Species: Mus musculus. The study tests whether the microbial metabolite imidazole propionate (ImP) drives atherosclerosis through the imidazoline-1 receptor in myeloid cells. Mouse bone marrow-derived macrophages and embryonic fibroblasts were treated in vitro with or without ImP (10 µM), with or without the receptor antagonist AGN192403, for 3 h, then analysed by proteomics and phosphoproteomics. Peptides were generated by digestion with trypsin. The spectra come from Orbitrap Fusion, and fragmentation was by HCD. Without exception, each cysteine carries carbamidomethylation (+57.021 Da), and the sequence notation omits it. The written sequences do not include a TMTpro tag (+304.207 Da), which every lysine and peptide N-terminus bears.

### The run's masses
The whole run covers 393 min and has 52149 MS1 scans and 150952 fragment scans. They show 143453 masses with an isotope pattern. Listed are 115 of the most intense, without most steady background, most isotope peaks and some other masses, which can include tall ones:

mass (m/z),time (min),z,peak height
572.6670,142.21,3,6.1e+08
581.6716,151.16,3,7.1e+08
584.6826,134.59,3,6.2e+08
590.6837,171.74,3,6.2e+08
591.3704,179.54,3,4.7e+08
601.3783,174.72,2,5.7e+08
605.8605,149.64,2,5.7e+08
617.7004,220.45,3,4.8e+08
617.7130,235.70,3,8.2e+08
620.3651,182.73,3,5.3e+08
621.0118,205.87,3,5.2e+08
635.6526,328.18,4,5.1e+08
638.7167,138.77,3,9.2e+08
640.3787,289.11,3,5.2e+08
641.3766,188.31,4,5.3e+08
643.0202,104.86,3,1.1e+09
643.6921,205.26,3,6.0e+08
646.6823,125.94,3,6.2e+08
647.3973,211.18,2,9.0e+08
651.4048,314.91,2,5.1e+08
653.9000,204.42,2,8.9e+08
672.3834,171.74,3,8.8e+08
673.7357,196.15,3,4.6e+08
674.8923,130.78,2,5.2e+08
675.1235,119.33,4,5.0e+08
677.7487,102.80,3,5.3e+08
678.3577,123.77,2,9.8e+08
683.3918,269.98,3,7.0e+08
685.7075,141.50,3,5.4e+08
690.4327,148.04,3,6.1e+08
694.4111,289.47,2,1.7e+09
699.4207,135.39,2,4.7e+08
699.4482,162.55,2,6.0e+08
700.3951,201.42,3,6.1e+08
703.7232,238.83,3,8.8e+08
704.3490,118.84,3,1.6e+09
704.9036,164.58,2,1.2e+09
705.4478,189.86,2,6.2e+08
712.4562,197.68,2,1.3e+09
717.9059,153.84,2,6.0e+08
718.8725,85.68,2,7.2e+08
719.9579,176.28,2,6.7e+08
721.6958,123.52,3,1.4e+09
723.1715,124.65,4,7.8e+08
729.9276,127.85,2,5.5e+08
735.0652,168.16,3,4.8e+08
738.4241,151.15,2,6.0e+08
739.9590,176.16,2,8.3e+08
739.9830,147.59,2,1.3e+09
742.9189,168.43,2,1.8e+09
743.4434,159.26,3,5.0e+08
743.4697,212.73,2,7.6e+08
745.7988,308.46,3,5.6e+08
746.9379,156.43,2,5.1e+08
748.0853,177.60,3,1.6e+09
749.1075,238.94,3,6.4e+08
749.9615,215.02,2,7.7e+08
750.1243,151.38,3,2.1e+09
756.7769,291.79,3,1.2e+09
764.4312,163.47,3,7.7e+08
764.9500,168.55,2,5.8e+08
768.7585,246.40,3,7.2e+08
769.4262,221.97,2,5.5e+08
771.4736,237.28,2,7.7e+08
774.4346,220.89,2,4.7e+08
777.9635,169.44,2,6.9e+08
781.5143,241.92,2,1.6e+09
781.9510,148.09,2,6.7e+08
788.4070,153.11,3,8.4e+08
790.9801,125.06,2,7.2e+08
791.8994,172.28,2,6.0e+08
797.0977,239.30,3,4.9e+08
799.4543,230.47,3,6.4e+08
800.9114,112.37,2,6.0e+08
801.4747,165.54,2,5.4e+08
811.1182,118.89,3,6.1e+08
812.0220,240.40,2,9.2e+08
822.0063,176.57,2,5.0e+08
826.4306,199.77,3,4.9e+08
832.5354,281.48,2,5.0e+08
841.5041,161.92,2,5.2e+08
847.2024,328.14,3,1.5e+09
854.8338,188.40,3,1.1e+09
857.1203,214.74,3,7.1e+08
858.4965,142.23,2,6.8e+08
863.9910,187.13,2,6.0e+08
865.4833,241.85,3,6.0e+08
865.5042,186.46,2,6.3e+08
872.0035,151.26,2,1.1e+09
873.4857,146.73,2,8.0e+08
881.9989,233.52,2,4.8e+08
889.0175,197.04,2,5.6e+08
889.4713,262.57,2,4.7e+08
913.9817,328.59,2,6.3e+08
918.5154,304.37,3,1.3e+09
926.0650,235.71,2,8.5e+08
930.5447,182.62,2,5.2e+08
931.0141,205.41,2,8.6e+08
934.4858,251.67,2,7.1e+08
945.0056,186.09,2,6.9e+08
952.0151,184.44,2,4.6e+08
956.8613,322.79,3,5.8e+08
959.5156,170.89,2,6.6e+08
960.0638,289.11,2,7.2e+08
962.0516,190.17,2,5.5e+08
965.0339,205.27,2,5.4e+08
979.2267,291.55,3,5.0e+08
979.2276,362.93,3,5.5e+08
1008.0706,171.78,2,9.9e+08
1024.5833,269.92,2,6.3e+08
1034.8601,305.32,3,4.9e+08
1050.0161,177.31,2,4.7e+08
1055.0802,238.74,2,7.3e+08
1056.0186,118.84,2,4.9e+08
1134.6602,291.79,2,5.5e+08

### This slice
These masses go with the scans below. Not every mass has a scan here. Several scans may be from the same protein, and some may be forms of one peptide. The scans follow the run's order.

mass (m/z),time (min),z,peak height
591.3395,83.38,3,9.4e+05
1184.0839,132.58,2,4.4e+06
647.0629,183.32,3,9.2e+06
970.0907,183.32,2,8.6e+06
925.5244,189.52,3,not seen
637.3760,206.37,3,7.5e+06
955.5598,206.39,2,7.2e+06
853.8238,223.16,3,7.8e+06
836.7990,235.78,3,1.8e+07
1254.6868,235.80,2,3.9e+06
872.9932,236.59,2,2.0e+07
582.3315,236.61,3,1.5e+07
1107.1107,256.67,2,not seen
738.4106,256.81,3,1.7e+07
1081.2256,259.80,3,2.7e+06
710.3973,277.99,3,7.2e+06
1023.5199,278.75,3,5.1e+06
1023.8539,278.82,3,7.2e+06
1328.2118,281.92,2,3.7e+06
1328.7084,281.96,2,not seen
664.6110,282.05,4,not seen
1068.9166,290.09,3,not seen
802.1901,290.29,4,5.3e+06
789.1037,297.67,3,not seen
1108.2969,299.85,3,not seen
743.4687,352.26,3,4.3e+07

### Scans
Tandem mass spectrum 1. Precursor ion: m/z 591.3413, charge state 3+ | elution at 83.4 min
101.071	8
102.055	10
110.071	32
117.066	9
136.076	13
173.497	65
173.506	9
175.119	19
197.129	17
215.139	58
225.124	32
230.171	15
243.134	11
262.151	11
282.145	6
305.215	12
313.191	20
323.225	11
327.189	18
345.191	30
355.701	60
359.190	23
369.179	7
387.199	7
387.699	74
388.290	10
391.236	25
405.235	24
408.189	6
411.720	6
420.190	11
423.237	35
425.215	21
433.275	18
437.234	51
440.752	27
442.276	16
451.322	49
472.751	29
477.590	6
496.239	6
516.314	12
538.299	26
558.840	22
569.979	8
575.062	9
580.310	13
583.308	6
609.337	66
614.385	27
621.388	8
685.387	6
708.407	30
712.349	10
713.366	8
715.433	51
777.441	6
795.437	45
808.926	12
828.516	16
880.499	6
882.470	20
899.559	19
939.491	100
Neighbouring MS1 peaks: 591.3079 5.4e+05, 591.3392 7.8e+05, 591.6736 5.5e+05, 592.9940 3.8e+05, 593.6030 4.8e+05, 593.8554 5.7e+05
Possible peptides:
1. QM[Oxidation]HGVAITYK	0.99
Explained peaks:
  101.071 imm. Q
  110.071 imm. H
  136.076 imm. Y
  305.215 whole tag
  359.190 b3++
  387.699 b4++
  433.275 b1
  437.234 b5++
  451.322 y1
  472.751 b6++
  516.314 b2-CH4SO
  580.310 b2
  614.385 y2
  715.433 y3
  828.516 y4
  880.499 b6-CH4SO
  899.559 y5

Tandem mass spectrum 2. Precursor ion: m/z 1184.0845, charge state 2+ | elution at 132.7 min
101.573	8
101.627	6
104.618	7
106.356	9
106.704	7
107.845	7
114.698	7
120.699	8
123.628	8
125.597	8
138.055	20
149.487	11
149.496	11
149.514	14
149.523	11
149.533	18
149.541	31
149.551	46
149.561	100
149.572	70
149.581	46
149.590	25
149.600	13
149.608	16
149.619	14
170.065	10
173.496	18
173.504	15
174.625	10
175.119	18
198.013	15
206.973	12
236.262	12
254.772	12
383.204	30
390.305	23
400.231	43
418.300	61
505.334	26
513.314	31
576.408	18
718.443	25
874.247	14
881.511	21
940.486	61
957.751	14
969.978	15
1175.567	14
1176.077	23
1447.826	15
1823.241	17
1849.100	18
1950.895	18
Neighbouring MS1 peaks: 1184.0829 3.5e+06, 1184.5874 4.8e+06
Possible peptides:
1. LSVNYEQCEPNSELPQR	0.99
Explained peaks:
  175.119 y1
  383.204 y3-NH3
  390.305 a1
  400.231 y3
  418.300 b1
  505.334 b2
  513.314 y4
  576.408 a3
  718.443 b4
  881.511 b5
  940.486 y8
  1175.567 parent-NH3++
  1176.077 parent-NH3++ isotope
  1950.895 b14-NH3

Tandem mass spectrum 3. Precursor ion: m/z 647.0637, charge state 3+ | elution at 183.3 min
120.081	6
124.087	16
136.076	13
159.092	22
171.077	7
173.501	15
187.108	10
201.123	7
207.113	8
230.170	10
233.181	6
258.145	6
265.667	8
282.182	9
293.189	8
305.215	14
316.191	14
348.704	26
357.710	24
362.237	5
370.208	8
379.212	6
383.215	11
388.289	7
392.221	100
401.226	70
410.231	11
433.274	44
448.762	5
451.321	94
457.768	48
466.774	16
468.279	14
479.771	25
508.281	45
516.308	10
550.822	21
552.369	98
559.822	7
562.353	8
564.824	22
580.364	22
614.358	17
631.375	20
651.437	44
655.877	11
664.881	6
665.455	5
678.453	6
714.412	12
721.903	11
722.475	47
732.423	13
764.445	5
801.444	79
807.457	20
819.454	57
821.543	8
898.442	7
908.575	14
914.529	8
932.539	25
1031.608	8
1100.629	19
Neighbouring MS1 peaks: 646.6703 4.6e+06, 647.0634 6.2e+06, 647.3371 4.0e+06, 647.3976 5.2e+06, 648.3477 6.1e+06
Possible peptides:
1. GAPTTSLVSVAVTK	0.99
Explained peaks:
  187.108 internal-VS
  201.123 internal-SL
  258.145 internal-SVA
  305.215 whole tag
  362.237 b1
  433.274 b2
  451.321 y1
  552.369 y2
  631.375 b4
  651.437 y3
  714.412 b5-H2O
  722.475 y4
  732.423 b5
  801.444 b6-H2O
  819.454 b6
  821.543 y5
  908.575 y6
  914.529 b7-H2O
  932.539 b7
  1031.608 b8
  1100.629 b9-H2O

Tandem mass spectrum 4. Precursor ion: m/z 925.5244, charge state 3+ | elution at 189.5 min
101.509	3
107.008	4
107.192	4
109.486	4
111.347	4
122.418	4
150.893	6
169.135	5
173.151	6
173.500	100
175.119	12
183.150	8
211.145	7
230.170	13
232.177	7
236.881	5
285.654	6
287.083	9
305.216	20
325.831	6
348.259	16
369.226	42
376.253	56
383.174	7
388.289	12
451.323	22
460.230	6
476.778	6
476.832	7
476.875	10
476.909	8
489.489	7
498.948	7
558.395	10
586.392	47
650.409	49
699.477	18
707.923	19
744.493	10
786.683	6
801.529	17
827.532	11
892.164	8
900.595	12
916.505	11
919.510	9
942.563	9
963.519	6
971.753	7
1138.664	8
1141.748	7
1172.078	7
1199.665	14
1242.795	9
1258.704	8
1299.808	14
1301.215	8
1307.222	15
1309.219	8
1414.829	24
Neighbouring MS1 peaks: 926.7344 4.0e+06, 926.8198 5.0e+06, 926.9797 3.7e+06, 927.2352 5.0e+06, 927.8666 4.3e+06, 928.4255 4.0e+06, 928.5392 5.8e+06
Possible peptides:
1. APILQDCGSLN[Deamidated]GTQIVKPPR as its M+1 isotope	0.90
Explained peaks:
  175.119 y1
  183.150 internal-PI-CO
  211.145 internal-PI
  305.216 whole tag
  348.259 a1
  369.226 y3
  376.253 b1
  558.395 a3
  586.392 b3
  650.409 y9++
  699.477 b4
  707.923 y10++
  801.529 y4
  827.532 b5
  900.595 y5
  916.505 y14++
  919.510 parent-NH3+++
  942.563 b6
  1141.748 y7
  1199.665 y19++
  1242.795 y8
  1299.808 y9
  1414.829 y10

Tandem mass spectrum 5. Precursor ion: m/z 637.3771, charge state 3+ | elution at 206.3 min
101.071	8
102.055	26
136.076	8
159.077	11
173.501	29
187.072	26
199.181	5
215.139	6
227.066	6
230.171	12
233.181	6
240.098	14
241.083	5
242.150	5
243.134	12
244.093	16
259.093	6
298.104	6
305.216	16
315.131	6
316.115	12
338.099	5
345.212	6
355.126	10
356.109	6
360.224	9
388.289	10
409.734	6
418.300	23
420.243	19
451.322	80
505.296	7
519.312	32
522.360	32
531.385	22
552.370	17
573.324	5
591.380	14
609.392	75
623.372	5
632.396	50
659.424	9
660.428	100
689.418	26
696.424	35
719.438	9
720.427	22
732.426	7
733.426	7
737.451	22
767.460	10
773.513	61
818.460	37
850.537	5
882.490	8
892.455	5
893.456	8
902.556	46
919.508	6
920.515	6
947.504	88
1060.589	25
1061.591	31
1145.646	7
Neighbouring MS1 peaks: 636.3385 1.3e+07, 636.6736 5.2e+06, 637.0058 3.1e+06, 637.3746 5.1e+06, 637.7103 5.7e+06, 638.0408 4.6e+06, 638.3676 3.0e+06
Possible peptides:
1. DVIGEELIQGTK	0.99
Explained peaks:
  101.071 imm. Q
  102.055 imm. E
  159.077 internal-GT
  187.072 internal-GE
  215.139 internal-EL-CO
  241.083 internal-EE-H2O
  242.150 internal-IQ
  243.134 internal-EL
  259.093 internal-EE
  298.104 internal-GEE-H2O
  305.216 whole tag
  316.115 internal-GEE
  360.224 y4-H2O++
  420.243 b1
  451.322 y1
  519.312 b2
  552.370 y2
  591.380 y3-H2O
  609.392 y3
  632.396 b3
  689.418 b4
  719.438 y4-H2O
  720.427 y4-NH3
  737.451 y4
  818.460 b5
  850.537 y5
  919.508 a6
  920.515 a6 isotope
  947.504 b6
  1060.589 b7
  1061.591 b7 isotope

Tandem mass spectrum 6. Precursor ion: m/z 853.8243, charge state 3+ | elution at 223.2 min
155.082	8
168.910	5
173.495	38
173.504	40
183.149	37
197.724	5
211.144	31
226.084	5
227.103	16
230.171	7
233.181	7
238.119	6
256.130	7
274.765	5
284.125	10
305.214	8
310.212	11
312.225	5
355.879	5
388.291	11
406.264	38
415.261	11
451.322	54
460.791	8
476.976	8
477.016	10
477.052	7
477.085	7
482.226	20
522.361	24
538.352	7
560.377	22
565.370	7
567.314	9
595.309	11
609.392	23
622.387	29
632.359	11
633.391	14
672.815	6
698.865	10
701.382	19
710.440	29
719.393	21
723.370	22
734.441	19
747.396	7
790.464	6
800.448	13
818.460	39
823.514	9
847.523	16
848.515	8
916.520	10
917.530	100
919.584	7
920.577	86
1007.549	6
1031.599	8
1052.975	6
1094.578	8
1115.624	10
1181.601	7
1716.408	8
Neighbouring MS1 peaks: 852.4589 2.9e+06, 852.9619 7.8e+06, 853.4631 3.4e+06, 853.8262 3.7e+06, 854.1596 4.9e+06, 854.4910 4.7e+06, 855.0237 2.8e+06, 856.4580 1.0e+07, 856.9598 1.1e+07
Possible peptides:
1. TPESVVPTGPELQPLTSAK	0.99
Explained peaks:
  155.082 internal-GP
  183.149 internal-PL-CO
  211.144 internal-PL
  227.103 internal-PE
  238.119 internal-PTG-H2O
  256.130 internal-PTG
  284.125 internal-GPE
  305.214 whole tag
  406.264 b1
  451.322 y1
  460.791 y6++
  482.226 internal-PTGPE
  522.361 y2
  595.309 internal-PTGPEL
  609.392 y3
  632.359 b3
  701.382 b4-H2O
  710.440 y4
  719.393 b4
  790.464 a5
  800.448 b5-H2O
  818.460 b5
  917.530 b6
  920.577 y6
  1115.624 b8

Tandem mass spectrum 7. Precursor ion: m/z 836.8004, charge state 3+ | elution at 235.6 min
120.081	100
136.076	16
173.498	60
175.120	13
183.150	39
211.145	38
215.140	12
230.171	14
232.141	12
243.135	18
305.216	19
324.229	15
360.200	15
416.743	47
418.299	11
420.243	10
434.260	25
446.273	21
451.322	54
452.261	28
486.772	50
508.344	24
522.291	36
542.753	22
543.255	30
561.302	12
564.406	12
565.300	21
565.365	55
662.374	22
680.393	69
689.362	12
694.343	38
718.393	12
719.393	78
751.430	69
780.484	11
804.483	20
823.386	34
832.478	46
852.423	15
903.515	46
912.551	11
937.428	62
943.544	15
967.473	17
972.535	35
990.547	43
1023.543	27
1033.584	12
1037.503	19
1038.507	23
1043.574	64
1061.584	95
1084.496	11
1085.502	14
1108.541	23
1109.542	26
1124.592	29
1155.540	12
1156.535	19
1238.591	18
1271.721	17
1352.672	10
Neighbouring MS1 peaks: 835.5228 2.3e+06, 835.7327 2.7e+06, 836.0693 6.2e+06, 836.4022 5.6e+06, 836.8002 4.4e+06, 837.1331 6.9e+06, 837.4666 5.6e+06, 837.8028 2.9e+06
Possible peptides:
1. DLEGLASAPIITGSQADGGK	0.99
Explained peaks:
  183.150 internal-PI-CO
  211.145 internal-PI
  215.140 internal-IT
  243.135 internal-LE
  305.216 whole tag
  324.229 internal-PII
  420.243 b1
  451.322 y1
  508.344 y2
  565.365 y3
  662.374 b3
  680.393 y4
  719.393 b4
  751.430 y5
  804.483 a5
  832.478 b5
  903.515 b6
  972.535 b7-H2O
  990.547 b7
  1023.543 y8
  1033.584 a8
  1043.574 b8-H2O
  1061.584 b8
  1124.592 y9
  1271.721 b10
Probably mixed in: EMEENFALEAANYQDTIGR (3+, m/z 835.74): y1 175.120, y2 232.141, y4 446.273, y5 561.302, b2 565.300, y6 689.362, b3 694.343, b4 823.386, y7 852.423, b5 937.428, y9 1037.503, b6 1084.496, y10 1108.541, b7 1155.540

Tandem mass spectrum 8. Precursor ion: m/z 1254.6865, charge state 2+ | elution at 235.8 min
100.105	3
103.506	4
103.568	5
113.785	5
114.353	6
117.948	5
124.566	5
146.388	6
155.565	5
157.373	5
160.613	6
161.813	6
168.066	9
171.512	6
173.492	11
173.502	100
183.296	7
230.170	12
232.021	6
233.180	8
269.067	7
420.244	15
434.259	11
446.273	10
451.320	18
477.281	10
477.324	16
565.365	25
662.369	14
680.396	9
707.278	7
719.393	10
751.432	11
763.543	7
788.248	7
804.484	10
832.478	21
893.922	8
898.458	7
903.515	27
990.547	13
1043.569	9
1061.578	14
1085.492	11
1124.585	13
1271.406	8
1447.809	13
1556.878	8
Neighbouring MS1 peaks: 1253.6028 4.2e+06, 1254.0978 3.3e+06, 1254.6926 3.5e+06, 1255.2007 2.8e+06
Same neutral mass as scan 7, at another charge and at about the same time. Recurring here: scan 7's b6, b7, b8, y1, y3, y4, y5 and y9.
Possible peptides:
1. DLEGLASAPIITGSQADGGK	0.90
Explained peaks:
  420.244 b1
  451.320 y1
  565.365 y3
  662.369 b3
  680.396 y4
  719.393 b4
  751.432 y5
  804.484 a5
  832.478 b5
  903.515 b6
  990.547 b7
  1043.569 b8-H2O
  1061.578 b8
  1124.585 y9
  1447.809 y12

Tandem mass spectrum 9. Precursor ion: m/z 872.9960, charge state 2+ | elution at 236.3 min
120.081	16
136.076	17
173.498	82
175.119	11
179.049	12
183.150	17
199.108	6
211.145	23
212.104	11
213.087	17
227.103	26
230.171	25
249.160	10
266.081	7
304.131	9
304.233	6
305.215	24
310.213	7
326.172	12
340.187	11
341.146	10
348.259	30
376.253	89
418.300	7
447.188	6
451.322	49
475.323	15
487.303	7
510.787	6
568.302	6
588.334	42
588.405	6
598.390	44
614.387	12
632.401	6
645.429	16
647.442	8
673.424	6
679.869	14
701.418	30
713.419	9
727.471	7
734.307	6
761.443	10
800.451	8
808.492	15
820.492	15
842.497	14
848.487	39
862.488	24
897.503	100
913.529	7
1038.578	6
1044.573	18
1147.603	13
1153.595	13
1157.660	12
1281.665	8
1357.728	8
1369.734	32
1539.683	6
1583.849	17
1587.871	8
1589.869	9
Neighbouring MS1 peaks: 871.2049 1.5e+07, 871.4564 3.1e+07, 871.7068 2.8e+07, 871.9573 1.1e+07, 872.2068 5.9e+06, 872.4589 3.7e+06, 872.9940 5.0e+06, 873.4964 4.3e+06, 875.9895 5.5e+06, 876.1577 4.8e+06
Possible peptides:
1. APDLFPSDFK	0.99
Explained peaks:
  120.081 imm. F
  213.087 internal-PD
  305.215 whole tag
  326.172 internal-PDL
  348.259 a1
  376.253 b1
  447.188 internal-FPSD
  451.322 y1
  588.334 b3
  598.390 y2
  673.424 a4
  701.418 b4
  713.419 y3
  800.451 y4
  820.492 a5
  848.487 b5
  897.503 y5
  1044.573 y6
  1147.603 b8
  1157.660 y7
  1369.734 y9

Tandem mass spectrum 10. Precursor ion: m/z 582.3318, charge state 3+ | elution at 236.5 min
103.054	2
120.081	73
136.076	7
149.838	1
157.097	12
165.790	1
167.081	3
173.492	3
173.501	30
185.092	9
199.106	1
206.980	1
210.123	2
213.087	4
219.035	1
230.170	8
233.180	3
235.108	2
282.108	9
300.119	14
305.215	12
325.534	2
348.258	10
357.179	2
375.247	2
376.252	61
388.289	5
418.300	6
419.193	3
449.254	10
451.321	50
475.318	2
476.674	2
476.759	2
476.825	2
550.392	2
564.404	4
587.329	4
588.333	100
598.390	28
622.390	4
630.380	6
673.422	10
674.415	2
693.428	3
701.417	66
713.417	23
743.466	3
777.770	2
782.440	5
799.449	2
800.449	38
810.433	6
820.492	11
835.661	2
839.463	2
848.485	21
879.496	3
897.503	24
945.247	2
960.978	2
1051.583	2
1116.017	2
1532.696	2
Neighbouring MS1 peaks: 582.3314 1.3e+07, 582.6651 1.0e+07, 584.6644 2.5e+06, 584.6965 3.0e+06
The same neutral mass as scan 9, in a different charge state and at about the same time. Shared peaks include that scan's b3, b4, b5, y1, y2, y3, y4 and y5.
Possible peptides:
1. APDLFPSDFK	0.99
Explained peaks:
  120.081 imm. F
  157.097 internal-PS-CO
  167.081 internal-PS-H2O
  185.092 internal-PS
  213.087 internal-PD
  282.108 internal-PSD-H2O
  300.119 internal-PSD
  305.215 whole tag
  348.258 a1
  376.252 b1
  449.254 y5++
  451.321 y1
  588.333 b3
  598.390 y2
  673.422 a4
  701.417 b4
  713.417 y3
  782.440 y4-H2O
  800.449 y4
  820.492 a5
  848.485 b5
  879.496 y5-H2O
  897.503 y5

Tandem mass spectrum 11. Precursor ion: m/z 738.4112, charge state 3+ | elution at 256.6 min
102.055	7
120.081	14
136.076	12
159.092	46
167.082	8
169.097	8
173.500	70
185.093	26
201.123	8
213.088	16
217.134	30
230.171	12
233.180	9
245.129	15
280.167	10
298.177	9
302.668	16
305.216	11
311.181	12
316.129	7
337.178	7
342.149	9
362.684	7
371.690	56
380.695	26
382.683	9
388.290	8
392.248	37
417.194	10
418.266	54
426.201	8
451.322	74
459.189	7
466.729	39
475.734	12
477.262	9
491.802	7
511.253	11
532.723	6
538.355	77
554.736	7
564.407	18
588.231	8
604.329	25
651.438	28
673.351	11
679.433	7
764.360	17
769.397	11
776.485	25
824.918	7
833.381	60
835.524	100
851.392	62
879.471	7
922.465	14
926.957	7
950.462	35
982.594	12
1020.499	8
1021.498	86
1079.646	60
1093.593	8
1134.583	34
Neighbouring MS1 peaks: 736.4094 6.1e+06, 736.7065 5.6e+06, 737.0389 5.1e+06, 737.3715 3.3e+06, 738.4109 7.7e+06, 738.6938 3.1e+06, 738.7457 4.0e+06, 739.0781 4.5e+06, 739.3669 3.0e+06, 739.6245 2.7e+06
Possible peptides:
1. SPDCSVALPFPSISK	0.99
Explained peaks:
  120.081 imm. F
  167.082 internal-PS-H2O
  185.093 internal-PS
  201.123 internal-SI
  213.088 internal-PD
  217.134 internal-PF-CO
  245.129 internal-PF
  280.167 internal-PSI-H2O
  298.177 internal-PSI
  305.216 whole tag
  392.248 b1
  418.266 y5++
  451.322 y1
  491.802 y6++
  538.355 y2
  604.329 b3
  651.438 y3
  764.360 b4
  833.381 b5-H2O
  835.524 y5
  851.392 b5
  922.465 a6
  950.462 b6
  982.594 y6
  1021.498 b7
  1079.646 y7
  1134.583 b8

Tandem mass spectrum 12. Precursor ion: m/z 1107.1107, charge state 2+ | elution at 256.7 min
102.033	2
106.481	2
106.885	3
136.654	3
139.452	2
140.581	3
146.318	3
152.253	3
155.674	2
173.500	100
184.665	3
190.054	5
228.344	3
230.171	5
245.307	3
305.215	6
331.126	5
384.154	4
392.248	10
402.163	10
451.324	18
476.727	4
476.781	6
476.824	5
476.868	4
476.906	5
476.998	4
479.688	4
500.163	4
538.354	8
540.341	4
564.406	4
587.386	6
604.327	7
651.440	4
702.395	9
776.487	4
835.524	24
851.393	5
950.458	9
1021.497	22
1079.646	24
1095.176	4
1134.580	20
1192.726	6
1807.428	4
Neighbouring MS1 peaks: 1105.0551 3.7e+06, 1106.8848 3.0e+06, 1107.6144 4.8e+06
Same neutral mass as scan 11, at another charge and at about the same time. The peaks in common include scan 11's b6, b7, b8, y1, y2, y3, y5 and y7.
Possible peptides:
1. SPDCSVALPFPSISK	0.99
Explained peaks:
  305.215 whole tag
  392.248 b1
  451.324 y1
  538.354 y2
  604.327 b3
  651.440 y3
  835.524 y5
  851.393 b5
  950.458 b6
  1021.497 b7
  1079.646 y7
  1134.580 b8
  1192.726 y8

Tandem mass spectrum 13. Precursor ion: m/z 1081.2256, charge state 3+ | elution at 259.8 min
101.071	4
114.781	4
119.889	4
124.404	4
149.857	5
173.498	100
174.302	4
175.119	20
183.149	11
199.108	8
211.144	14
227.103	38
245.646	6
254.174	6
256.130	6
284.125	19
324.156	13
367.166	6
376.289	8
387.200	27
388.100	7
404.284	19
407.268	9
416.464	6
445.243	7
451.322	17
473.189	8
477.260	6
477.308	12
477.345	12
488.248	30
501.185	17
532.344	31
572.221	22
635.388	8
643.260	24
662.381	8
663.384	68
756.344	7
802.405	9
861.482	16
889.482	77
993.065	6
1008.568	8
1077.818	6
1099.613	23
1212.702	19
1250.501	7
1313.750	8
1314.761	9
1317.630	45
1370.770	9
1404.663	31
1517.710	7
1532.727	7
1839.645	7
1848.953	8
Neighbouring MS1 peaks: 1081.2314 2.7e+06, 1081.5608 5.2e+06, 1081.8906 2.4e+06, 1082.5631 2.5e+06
Possible peptides:
1. VQMPEPLLTGPEIQSPTSTEQSVTPDR	0.99
Explained peaks:
  101.071 imm. Q
  175.119 y1
  183.149 internal-PL-CO
  199.108 internal-PT
  211.144 internal-PL
  227.103 internal-PE
  256.130 internal-TGP
  284.125 internal-GPE
  324.156 internal-PEP
  376.289 a1
  387.200 y3
  404.284 b1
  488.248 y4
  532.344 b2
  635.388 a3
  663.384 b3
  802.405 y7
  861.482 a5
  889.482 b5
  1099.613 b7
  1212.702 b8
  1313.750 b9
  1314.761 b9 isotope
  1317.630 y12
  1370.770 b10
  1404.663 y13
  1532.727 y14

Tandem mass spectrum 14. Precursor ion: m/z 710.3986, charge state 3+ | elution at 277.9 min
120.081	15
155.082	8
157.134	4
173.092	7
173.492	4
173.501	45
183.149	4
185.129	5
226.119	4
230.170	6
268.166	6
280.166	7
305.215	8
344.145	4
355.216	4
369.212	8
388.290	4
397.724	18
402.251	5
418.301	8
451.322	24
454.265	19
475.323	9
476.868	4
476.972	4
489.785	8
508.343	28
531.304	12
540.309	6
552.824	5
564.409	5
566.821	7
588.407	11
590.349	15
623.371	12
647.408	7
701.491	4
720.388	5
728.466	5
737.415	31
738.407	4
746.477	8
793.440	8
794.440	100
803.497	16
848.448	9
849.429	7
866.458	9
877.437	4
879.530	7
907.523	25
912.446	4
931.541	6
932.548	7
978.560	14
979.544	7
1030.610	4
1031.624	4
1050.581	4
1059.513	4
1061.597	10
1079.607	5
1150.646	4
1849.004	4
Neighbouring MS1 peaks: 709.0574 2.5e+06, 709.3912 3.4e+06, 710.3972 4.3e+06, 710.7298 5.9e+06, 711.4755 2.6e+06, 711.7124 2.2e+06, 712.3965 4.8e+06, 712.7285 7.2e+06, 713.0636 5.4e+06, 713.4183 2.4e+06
Possible peptides:
1. IGDFGLATALENDGK	0.99
Explained peaks:
  120.081 imm. F
  155.082 internal-AT-H2O
  157.134 internal-LA-CO
  173.092 internal-AT
  185.129 internal-LA
  305.215 whole tag
  369.212 y4++
  418.301 b1
  451.322 y1
  475.323 b2
  508.343 y2
  590.349 b3
  623.371 y3
  720.388 y4-NH3
  737.415 b4
  794.440 b5
  848.448 y5-H2O
  849.429 y5-NH3
  866.458 y5
  879.530 a6
  907.523 b6
  978.560 b7
  979.544 y6
  1050.581 y7
  1061.597 b8-H2O
  1079.607 b8
  1150.646 b9

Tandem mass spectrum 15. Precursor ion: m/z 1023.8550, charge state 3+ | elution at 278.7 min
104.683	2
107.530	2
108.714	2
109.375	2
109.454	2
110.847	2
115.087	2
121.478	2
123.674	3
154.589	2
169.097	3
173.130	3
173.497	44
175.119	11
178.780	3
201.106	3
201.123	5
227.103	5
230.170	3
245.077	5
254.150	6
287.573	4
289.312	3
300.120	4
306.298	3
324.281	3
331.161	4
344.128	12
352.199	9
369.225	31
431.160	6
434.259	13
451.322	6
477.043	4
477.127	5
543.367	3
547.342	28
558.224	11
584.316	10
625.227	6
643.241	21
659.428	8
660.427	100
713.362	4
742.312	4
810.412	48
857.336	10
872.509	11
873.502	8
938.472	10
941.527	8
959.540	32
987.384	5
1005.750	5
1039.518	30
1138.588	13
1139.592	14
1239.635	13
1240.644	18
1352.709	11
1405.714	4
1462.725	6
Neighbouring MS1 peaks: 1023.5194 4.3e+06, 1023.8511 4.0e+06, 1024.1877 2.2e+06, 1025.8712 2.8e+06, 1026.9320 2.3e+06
Possible peptides:
1. EIIPDSPMDVDEALTVTQPESQPPR as its M+1 isotope	0.99
Explained peaks:
  173.130 internal-TV-CO
  175.119 y1
  201.123 internal-TV
  227.103 internal-PE
  245.077 internal-DE
  300.120 internal-PDS
  344.128 internal-PMD
  352.199 y3-NH3
  369.225 y3
  431.160 internal-DSPM
  434.259 b1
  547.342 b2
  558.224 internal-PMDVD
  584.316 y5
  643.241 internal-PDSPMD
  660.427 b3
  713.362 y6
  810.412 y7
  872.509 b5
  938.472 y8
  941.527 b6-H2O
  959.540 b6
  1039.518 y9
  1138.588 y10
  1139.592 y10 isotope
  1239.635 y11
  1240.644 y11 isotope
  1352.709 y12

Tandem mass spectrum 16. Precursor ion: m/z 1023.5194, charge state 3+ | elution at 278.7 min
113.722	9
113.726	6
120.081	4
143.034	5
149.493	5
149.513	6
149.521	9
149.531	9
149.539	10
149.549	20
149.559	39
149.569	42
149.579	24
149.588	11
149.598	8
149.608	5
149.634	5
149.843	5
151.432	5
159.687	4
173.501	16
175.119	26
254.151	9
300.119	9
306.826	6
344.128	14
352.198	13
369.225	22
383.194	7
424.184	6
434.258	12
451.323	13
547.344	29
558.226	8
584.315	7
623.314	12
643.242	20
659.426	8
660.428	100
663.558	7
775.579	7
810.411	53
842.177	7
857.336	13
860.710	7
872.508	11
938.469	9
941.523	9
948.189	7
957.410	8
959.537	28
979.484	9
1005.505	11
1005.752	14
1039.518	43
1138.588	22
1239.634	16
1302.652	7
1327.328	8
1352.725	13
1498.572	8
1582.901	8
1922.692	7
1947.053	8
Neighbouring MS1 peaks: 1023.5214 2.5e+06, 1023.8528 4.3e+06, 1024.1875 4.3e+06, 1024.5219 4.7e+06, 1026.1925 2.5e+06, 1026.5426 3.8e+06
Possible peptides:
1. EIIPDSPMDVDEALTVTQPESQPPR	0.99
Explained peaks:
  175.119 y1
  300.119 internal-PDS
  344.128 internal-PMD
  352.198 y3-NH3
  369.225 y3
  434.258 b1
  547.344 b2
  558.226 internal-PMDVD
  584.315 y5
  643.242 internal-PDSPMD
  660.428 b3
  810.411 y7
  872.508 b5
  938.469 y8
  941.523 b6-H2O
  959.537 b6
  1039.518 y9
  1138.588 y10
  1239.634 y11
  1302.652 b9
  1352.725 y12

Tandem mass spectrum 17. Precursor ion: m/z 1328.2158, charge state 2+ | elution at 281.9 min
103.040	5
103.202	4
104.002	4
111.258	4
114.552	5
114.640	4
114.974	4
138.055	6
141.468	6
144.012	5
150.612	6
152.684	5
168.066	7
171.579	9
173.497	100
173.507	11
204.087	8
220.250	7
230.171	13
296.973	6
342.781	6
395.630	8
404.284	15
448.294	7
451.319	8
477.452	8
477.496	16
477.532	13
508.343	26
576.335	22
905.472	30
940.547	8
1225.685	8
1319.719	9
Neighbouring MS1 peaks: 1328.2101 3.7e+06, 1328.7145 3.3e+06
Possible peptides:
1. VGDSQNPLLSDGDLSTMIGK	0.90
Explained peaks:
  404.284 b1
  451.319 y1
  508.343 y2
  576.335 b3
  905.472 b6
  940.547 y6
  1225.685 y9
  1319.719 parent-NH3++

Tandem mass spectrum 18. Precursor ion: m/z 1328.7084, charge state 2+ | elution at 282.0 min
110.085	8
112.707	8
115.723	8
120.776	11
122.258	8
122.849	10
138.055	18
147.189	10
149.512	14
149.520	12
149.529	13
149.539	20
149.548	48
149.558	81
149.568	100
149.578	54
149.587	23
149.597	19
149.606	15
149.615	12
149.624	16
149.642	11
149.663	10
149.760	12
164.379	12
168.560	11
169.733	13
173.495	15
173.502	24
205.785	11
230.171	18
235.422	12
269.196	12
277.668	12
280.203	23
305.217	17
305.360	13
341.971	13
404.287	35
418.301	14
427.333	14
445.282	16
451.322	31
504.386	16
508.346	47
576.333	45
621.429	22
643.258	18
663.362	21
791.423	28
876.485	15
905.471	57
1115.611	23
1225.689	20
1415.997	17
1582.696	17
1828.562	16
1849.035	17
Possible peptides:
1. VGDSQNPLLSDGDLSTMIGK as its M+1 isotope	0.99
Explained peaks:
  305.217 whole tag
  404.287 b1
  451.322 y1
  508.346 y2
  576.333 b3
  621.429 y3
  663.362 b4
  791.423 b5
  905.471 b6
  1115.611 b8
  1225.689 y9

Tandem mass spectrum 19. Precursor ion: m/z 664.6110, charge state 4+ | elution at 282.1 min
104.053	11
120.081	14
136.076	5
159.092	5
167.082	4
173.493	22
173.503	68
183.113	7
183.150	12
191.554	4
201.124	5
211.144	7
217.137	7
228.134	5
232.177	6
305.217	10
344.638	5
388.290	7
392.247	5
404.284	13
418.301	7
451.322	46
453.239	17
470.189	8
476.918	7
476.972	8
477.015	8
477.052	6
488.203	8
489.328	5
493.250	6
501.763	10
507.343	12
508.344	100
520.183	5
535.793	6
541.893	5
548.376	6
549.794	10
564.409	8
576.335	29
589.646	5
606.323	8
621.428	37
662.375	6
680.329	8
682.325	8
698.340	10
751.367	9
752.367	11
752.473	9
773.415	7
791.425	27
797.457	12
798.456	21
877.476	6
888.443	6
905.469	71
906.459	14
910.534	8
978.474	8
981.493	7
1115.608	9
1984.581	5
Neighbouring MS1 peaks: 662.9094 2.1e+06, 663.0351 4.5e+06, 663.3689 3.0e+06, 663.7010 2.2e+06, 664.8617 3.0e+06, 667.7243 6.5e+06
The same neutral mass as scan 17, at another charge and at about the same time. The peaks in common include scan 17's b1, b3, b6, y1 and y2.
Possible peptides:
1. VGDSQNPLLSDGDLSTMIGK	0.90
Explained peaks:
  104.053 imm. M
  183.113 internal-LS-H2O
  183.150 internal-PL-CO
  201.124 internal-LS
  211.144 internal-PL
  305.217 whole tag
  404.284 b1
  451.322 y1
  508.344 y2
  576.335 b3
  621.428 y3
  752.473 y4
  773.415 b5-H2O
  791.425 b5
  877.476 a6
  888.443 b6-NH3
  905.469 b6
  1115.608 b8

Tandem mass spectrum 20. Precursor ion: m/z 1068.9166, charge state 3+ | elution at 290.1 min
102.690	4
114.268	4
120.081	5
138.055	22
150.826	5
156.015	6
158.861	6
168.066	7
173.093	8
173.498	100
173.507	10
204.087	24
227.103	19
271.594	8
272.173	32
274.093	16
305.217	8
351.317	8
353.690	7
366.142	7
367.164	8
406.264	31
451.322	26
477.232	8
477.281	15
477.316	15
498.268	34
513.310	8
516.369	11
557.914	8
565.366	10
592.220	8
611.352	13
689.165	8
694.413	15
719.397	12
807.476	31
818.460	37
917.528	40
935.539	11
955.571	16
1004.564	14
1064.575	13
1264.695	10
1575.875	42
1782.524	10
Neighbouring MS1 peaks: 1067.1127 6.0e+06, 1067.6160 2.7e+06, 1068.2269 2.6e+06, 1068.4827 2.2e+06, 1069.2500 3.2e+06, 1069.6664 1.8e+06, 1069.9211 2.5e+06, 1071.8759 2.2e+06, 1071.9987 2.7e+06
Possible peptides:
1. TPESVVSTGPELQPLTSIEQPVIPEPR	0.99
Explained peaks:
  227.103 internal-PE
  272.173 y2
  305.217 whole tag
  406.264 b1
  498.268 y4
  611.352 y5
  719.397 b4
  807.476 y7
  818.460 b5
  917.528 b6
  935.539 y8
  1004.564 b7
  1064.575 y9
  1264.695 y11
  1575.875 y14

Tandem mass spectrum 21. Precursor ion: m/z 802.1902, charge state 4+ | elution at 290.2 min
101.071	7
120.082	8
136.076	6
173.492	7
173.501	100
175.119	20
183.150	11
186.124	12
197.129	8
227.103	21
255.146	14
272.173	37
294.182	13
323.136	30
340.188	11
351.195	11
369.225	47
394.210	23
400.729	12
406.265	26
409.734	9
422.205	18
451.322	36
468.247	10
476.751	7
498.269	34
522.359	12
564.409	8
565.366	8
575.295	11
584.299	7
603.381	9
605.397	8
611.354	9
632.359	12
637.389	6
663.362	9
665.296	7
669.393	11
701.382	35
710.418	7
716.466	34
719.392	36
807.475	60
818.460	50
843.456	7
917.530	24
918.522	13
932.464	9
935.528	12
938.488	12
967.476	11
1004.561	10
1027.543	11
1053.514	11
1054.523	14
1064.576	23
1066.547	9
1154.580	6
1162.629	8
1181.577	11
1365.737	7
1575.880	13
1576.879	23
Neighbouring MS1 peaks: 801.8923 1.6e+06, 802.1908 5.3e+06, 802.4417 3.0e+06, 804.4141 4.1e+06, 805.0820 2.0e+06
Possible peptides:
1. TPESVVSTGPELQPLTSIEQPVIPEPR as its M+1 isotope	0.98
Explained peaks:
  101.071 imm. Q
  175.119 y1
  197.129 internal-PV
  227.103 internal-PE
  255.146 y2-NH3
  272.173 y2
  340.188 internal-PEL
  406.265 b1
  468.247 internal-PELQ
  498.269 y4
  611.354 y5
  632.359 b3
  701.382 b4-H2O
  710.418 y6
  719.392 b4
  807.475 y7
  818.460 b5
  917.530 b6
  935.528 y8
  1004.561 b7
  1064.576 y9
  1162.629 b9
  1365.737 y12
  1575.880 y14
  1576.879 y14 isotope

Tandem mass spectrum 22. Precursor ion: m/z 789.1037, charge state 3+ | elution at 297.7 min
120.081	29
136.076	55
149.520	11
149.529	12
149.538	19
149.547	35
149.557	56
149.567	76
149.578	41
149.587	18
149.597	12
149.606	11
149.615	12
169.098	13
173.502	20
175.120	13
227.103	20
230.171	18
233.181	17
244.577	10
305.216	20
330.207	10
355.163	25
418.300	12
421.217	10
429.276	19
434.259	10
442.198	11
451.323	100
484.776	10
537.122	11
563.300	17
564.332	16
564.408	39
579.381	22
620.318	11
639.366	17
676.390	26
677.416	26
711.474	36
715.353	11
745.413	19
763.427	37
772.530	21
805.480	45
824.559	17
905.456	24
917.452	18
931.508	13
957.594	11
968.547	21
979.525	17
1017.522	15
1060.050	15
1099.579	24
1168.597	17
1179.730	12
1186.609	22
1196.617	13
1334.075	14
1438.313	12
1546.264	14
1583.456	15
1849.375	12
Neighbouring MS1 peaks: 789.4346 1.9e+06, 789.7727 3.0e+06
Possible peptides:
1. TGTLQYMSPEQ[Deamidated]LFLK	0.70
2. TGTLQYMSPEQLFLK as its M+1 isotope	0.20
Explained peaks (first sequence):
  120.081 imm. F
  136.076 imm. Y
  305.216 whole tag
  451.323 y1
  564.332 b3
  564.408 y2
  677.416 b4
  711.474 y3
  805.480 b5
  824.559 y4
  968.547 b6
  1099.579 b7
  1168.597 b8-H2O
  1186.609 b8

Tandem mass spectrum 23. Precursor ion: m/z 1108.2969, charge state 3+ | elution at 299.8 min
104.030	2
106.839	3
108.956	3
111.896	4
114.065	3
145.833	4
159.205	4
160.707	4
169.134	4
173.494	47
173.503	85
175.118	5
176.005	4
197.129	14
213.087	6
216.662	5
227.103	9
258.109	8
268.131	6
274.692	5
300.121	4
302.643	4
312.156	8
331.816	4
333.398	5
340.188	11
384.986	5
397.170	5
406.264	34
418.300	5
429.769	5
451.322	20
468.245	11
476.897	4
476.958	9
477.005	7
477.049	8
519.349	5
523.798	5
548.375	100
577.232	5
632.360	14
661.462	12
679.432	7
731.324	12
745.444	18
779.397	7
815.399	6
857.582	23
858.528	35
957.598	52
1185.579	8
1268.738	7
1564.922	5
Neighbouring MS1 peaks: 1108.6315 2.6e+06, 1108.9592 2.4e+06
Possible peptides:
1. TPELIVPVDPELQPSTSTEQPVIPK	0.90
Explained peaks:
  169.134 internal-VP-CO
  197.129 internal-VP
  213.087 internal-DP
  227.103 internal-PE
  258.109 internal-EQ
  274.692 y2++
  312.156 internal-PVD
  340.188 internal-PEL
  406.264 b1
  451.322 y1
  468.245 internal-PELQ
  548.375 y2
  632.360 b3
  661.462 y3
  745.444 b4
  857.582 y5
  858.528 b5
  957.598 b6
  1268.738 b9

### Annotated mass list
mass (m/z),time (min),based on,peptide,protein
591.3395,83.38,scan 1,QM[Oxidation]HGVAITYK,Eif2ak2
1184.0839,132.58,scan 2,LSVNYEQCEPNSELPQR,Eif2ak2
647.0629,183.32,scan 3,GAPTTSLVSVAVTK,Aldh7a1
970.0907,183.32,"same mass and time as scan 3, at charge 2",GAPTTSLVSVAVTK,Aldh7a1
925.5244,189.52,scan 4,APILQDCGSLN[Deamidated]GTQIVKPPR as its M+1 isotope,Mdc1
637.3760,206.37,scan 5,DVIGEELIQGTK,Mdc1
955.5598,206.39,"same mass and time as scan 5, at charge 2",DVIGEELIQGTK,Mdc1
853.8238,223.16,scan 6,TPESVVPTGPELQPLTSAK,Mdc1
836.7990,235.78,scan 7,DLEGLASAPIITGSQADGGK,Mdc1
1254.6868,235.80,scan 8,DLEGLASAPIITGSQADGGK,Mdc1
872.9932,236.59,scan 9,APDLFPSDFK,Gtf2b
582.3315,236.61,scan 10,APDLFPSDFK,Gtf2b
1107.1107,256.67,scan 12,SPDCSVALPFPSISK,Mdc1
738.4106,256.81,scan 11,SPDCSVALPFPSISK,Mdc1
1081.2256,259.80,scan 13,VQMPEPLLTGPEIQSPTSTEQSVTPDR,Mdc1
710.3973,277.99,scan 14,IGDFGLATALENDGK,Eif2ak2
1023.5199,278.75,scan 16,EIIPDSPMDVDEALTVTQPESQPPR,Mdc1
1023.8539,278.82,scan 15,EIIPDSPMDVDEALTVTQPESQPPR as its M+1 isotope,Mdc1
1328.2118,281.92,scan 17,VGDSQNPLLSDGDLSTMIGK,Gtf2b
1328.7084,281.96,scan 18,VGDSQNPLLSDGDLSTMIGK as its M+1 isotope,Gtf2b
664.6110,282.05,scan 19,VGDSQNPLLSDGDLSTMIGK,Gtf2b
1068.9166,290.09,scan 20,TPESVVSTGPELQPLTSIEQPVIPEPR,Mdc1
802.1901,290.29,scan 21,TPESVVSTGPELQPLTSIEQPVIPEPR as its M+1 isotope,Mdc1
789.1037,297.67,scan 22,TGTLQYMSPEQ[Deamidated]LFLK (uncertain),Eif2ak2
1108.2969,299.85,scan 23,TPELIVPVDPELQPSTSTEQPVIPK,Mdc1
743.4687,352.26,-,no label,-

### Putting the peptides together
- Scans 1, 2, 14 and 22: 4 peptides of Interferon-induced, double-stranded RNA-activated protein kinase (Eif2ak2, Q03963). These scans cover residues 18-27, 109-125, 392-406 and 412-426 of its 515 residues.
- Scans 4, 5, 6, 7, 8, 11, 12, 13, 15, 16, 20, 21 and 23: 9 peptides of Mediator of DNA damage checkpoint protein 1 (Mdc1, Q5PSV9). These scans cover residues 59-73, 86-105, 456-480, 802-813, 905-924, 1056-1080, 1090-1116, 1173-1199 and 1212-1230 of its 1707 residues.
- Scans 9, 10, 17, 18 and 19: 2 peptides of Transcription initiation factor IIB (Gtf2b, P62915). These scans cover residues 67-86 and 296-305 of its 316 residues.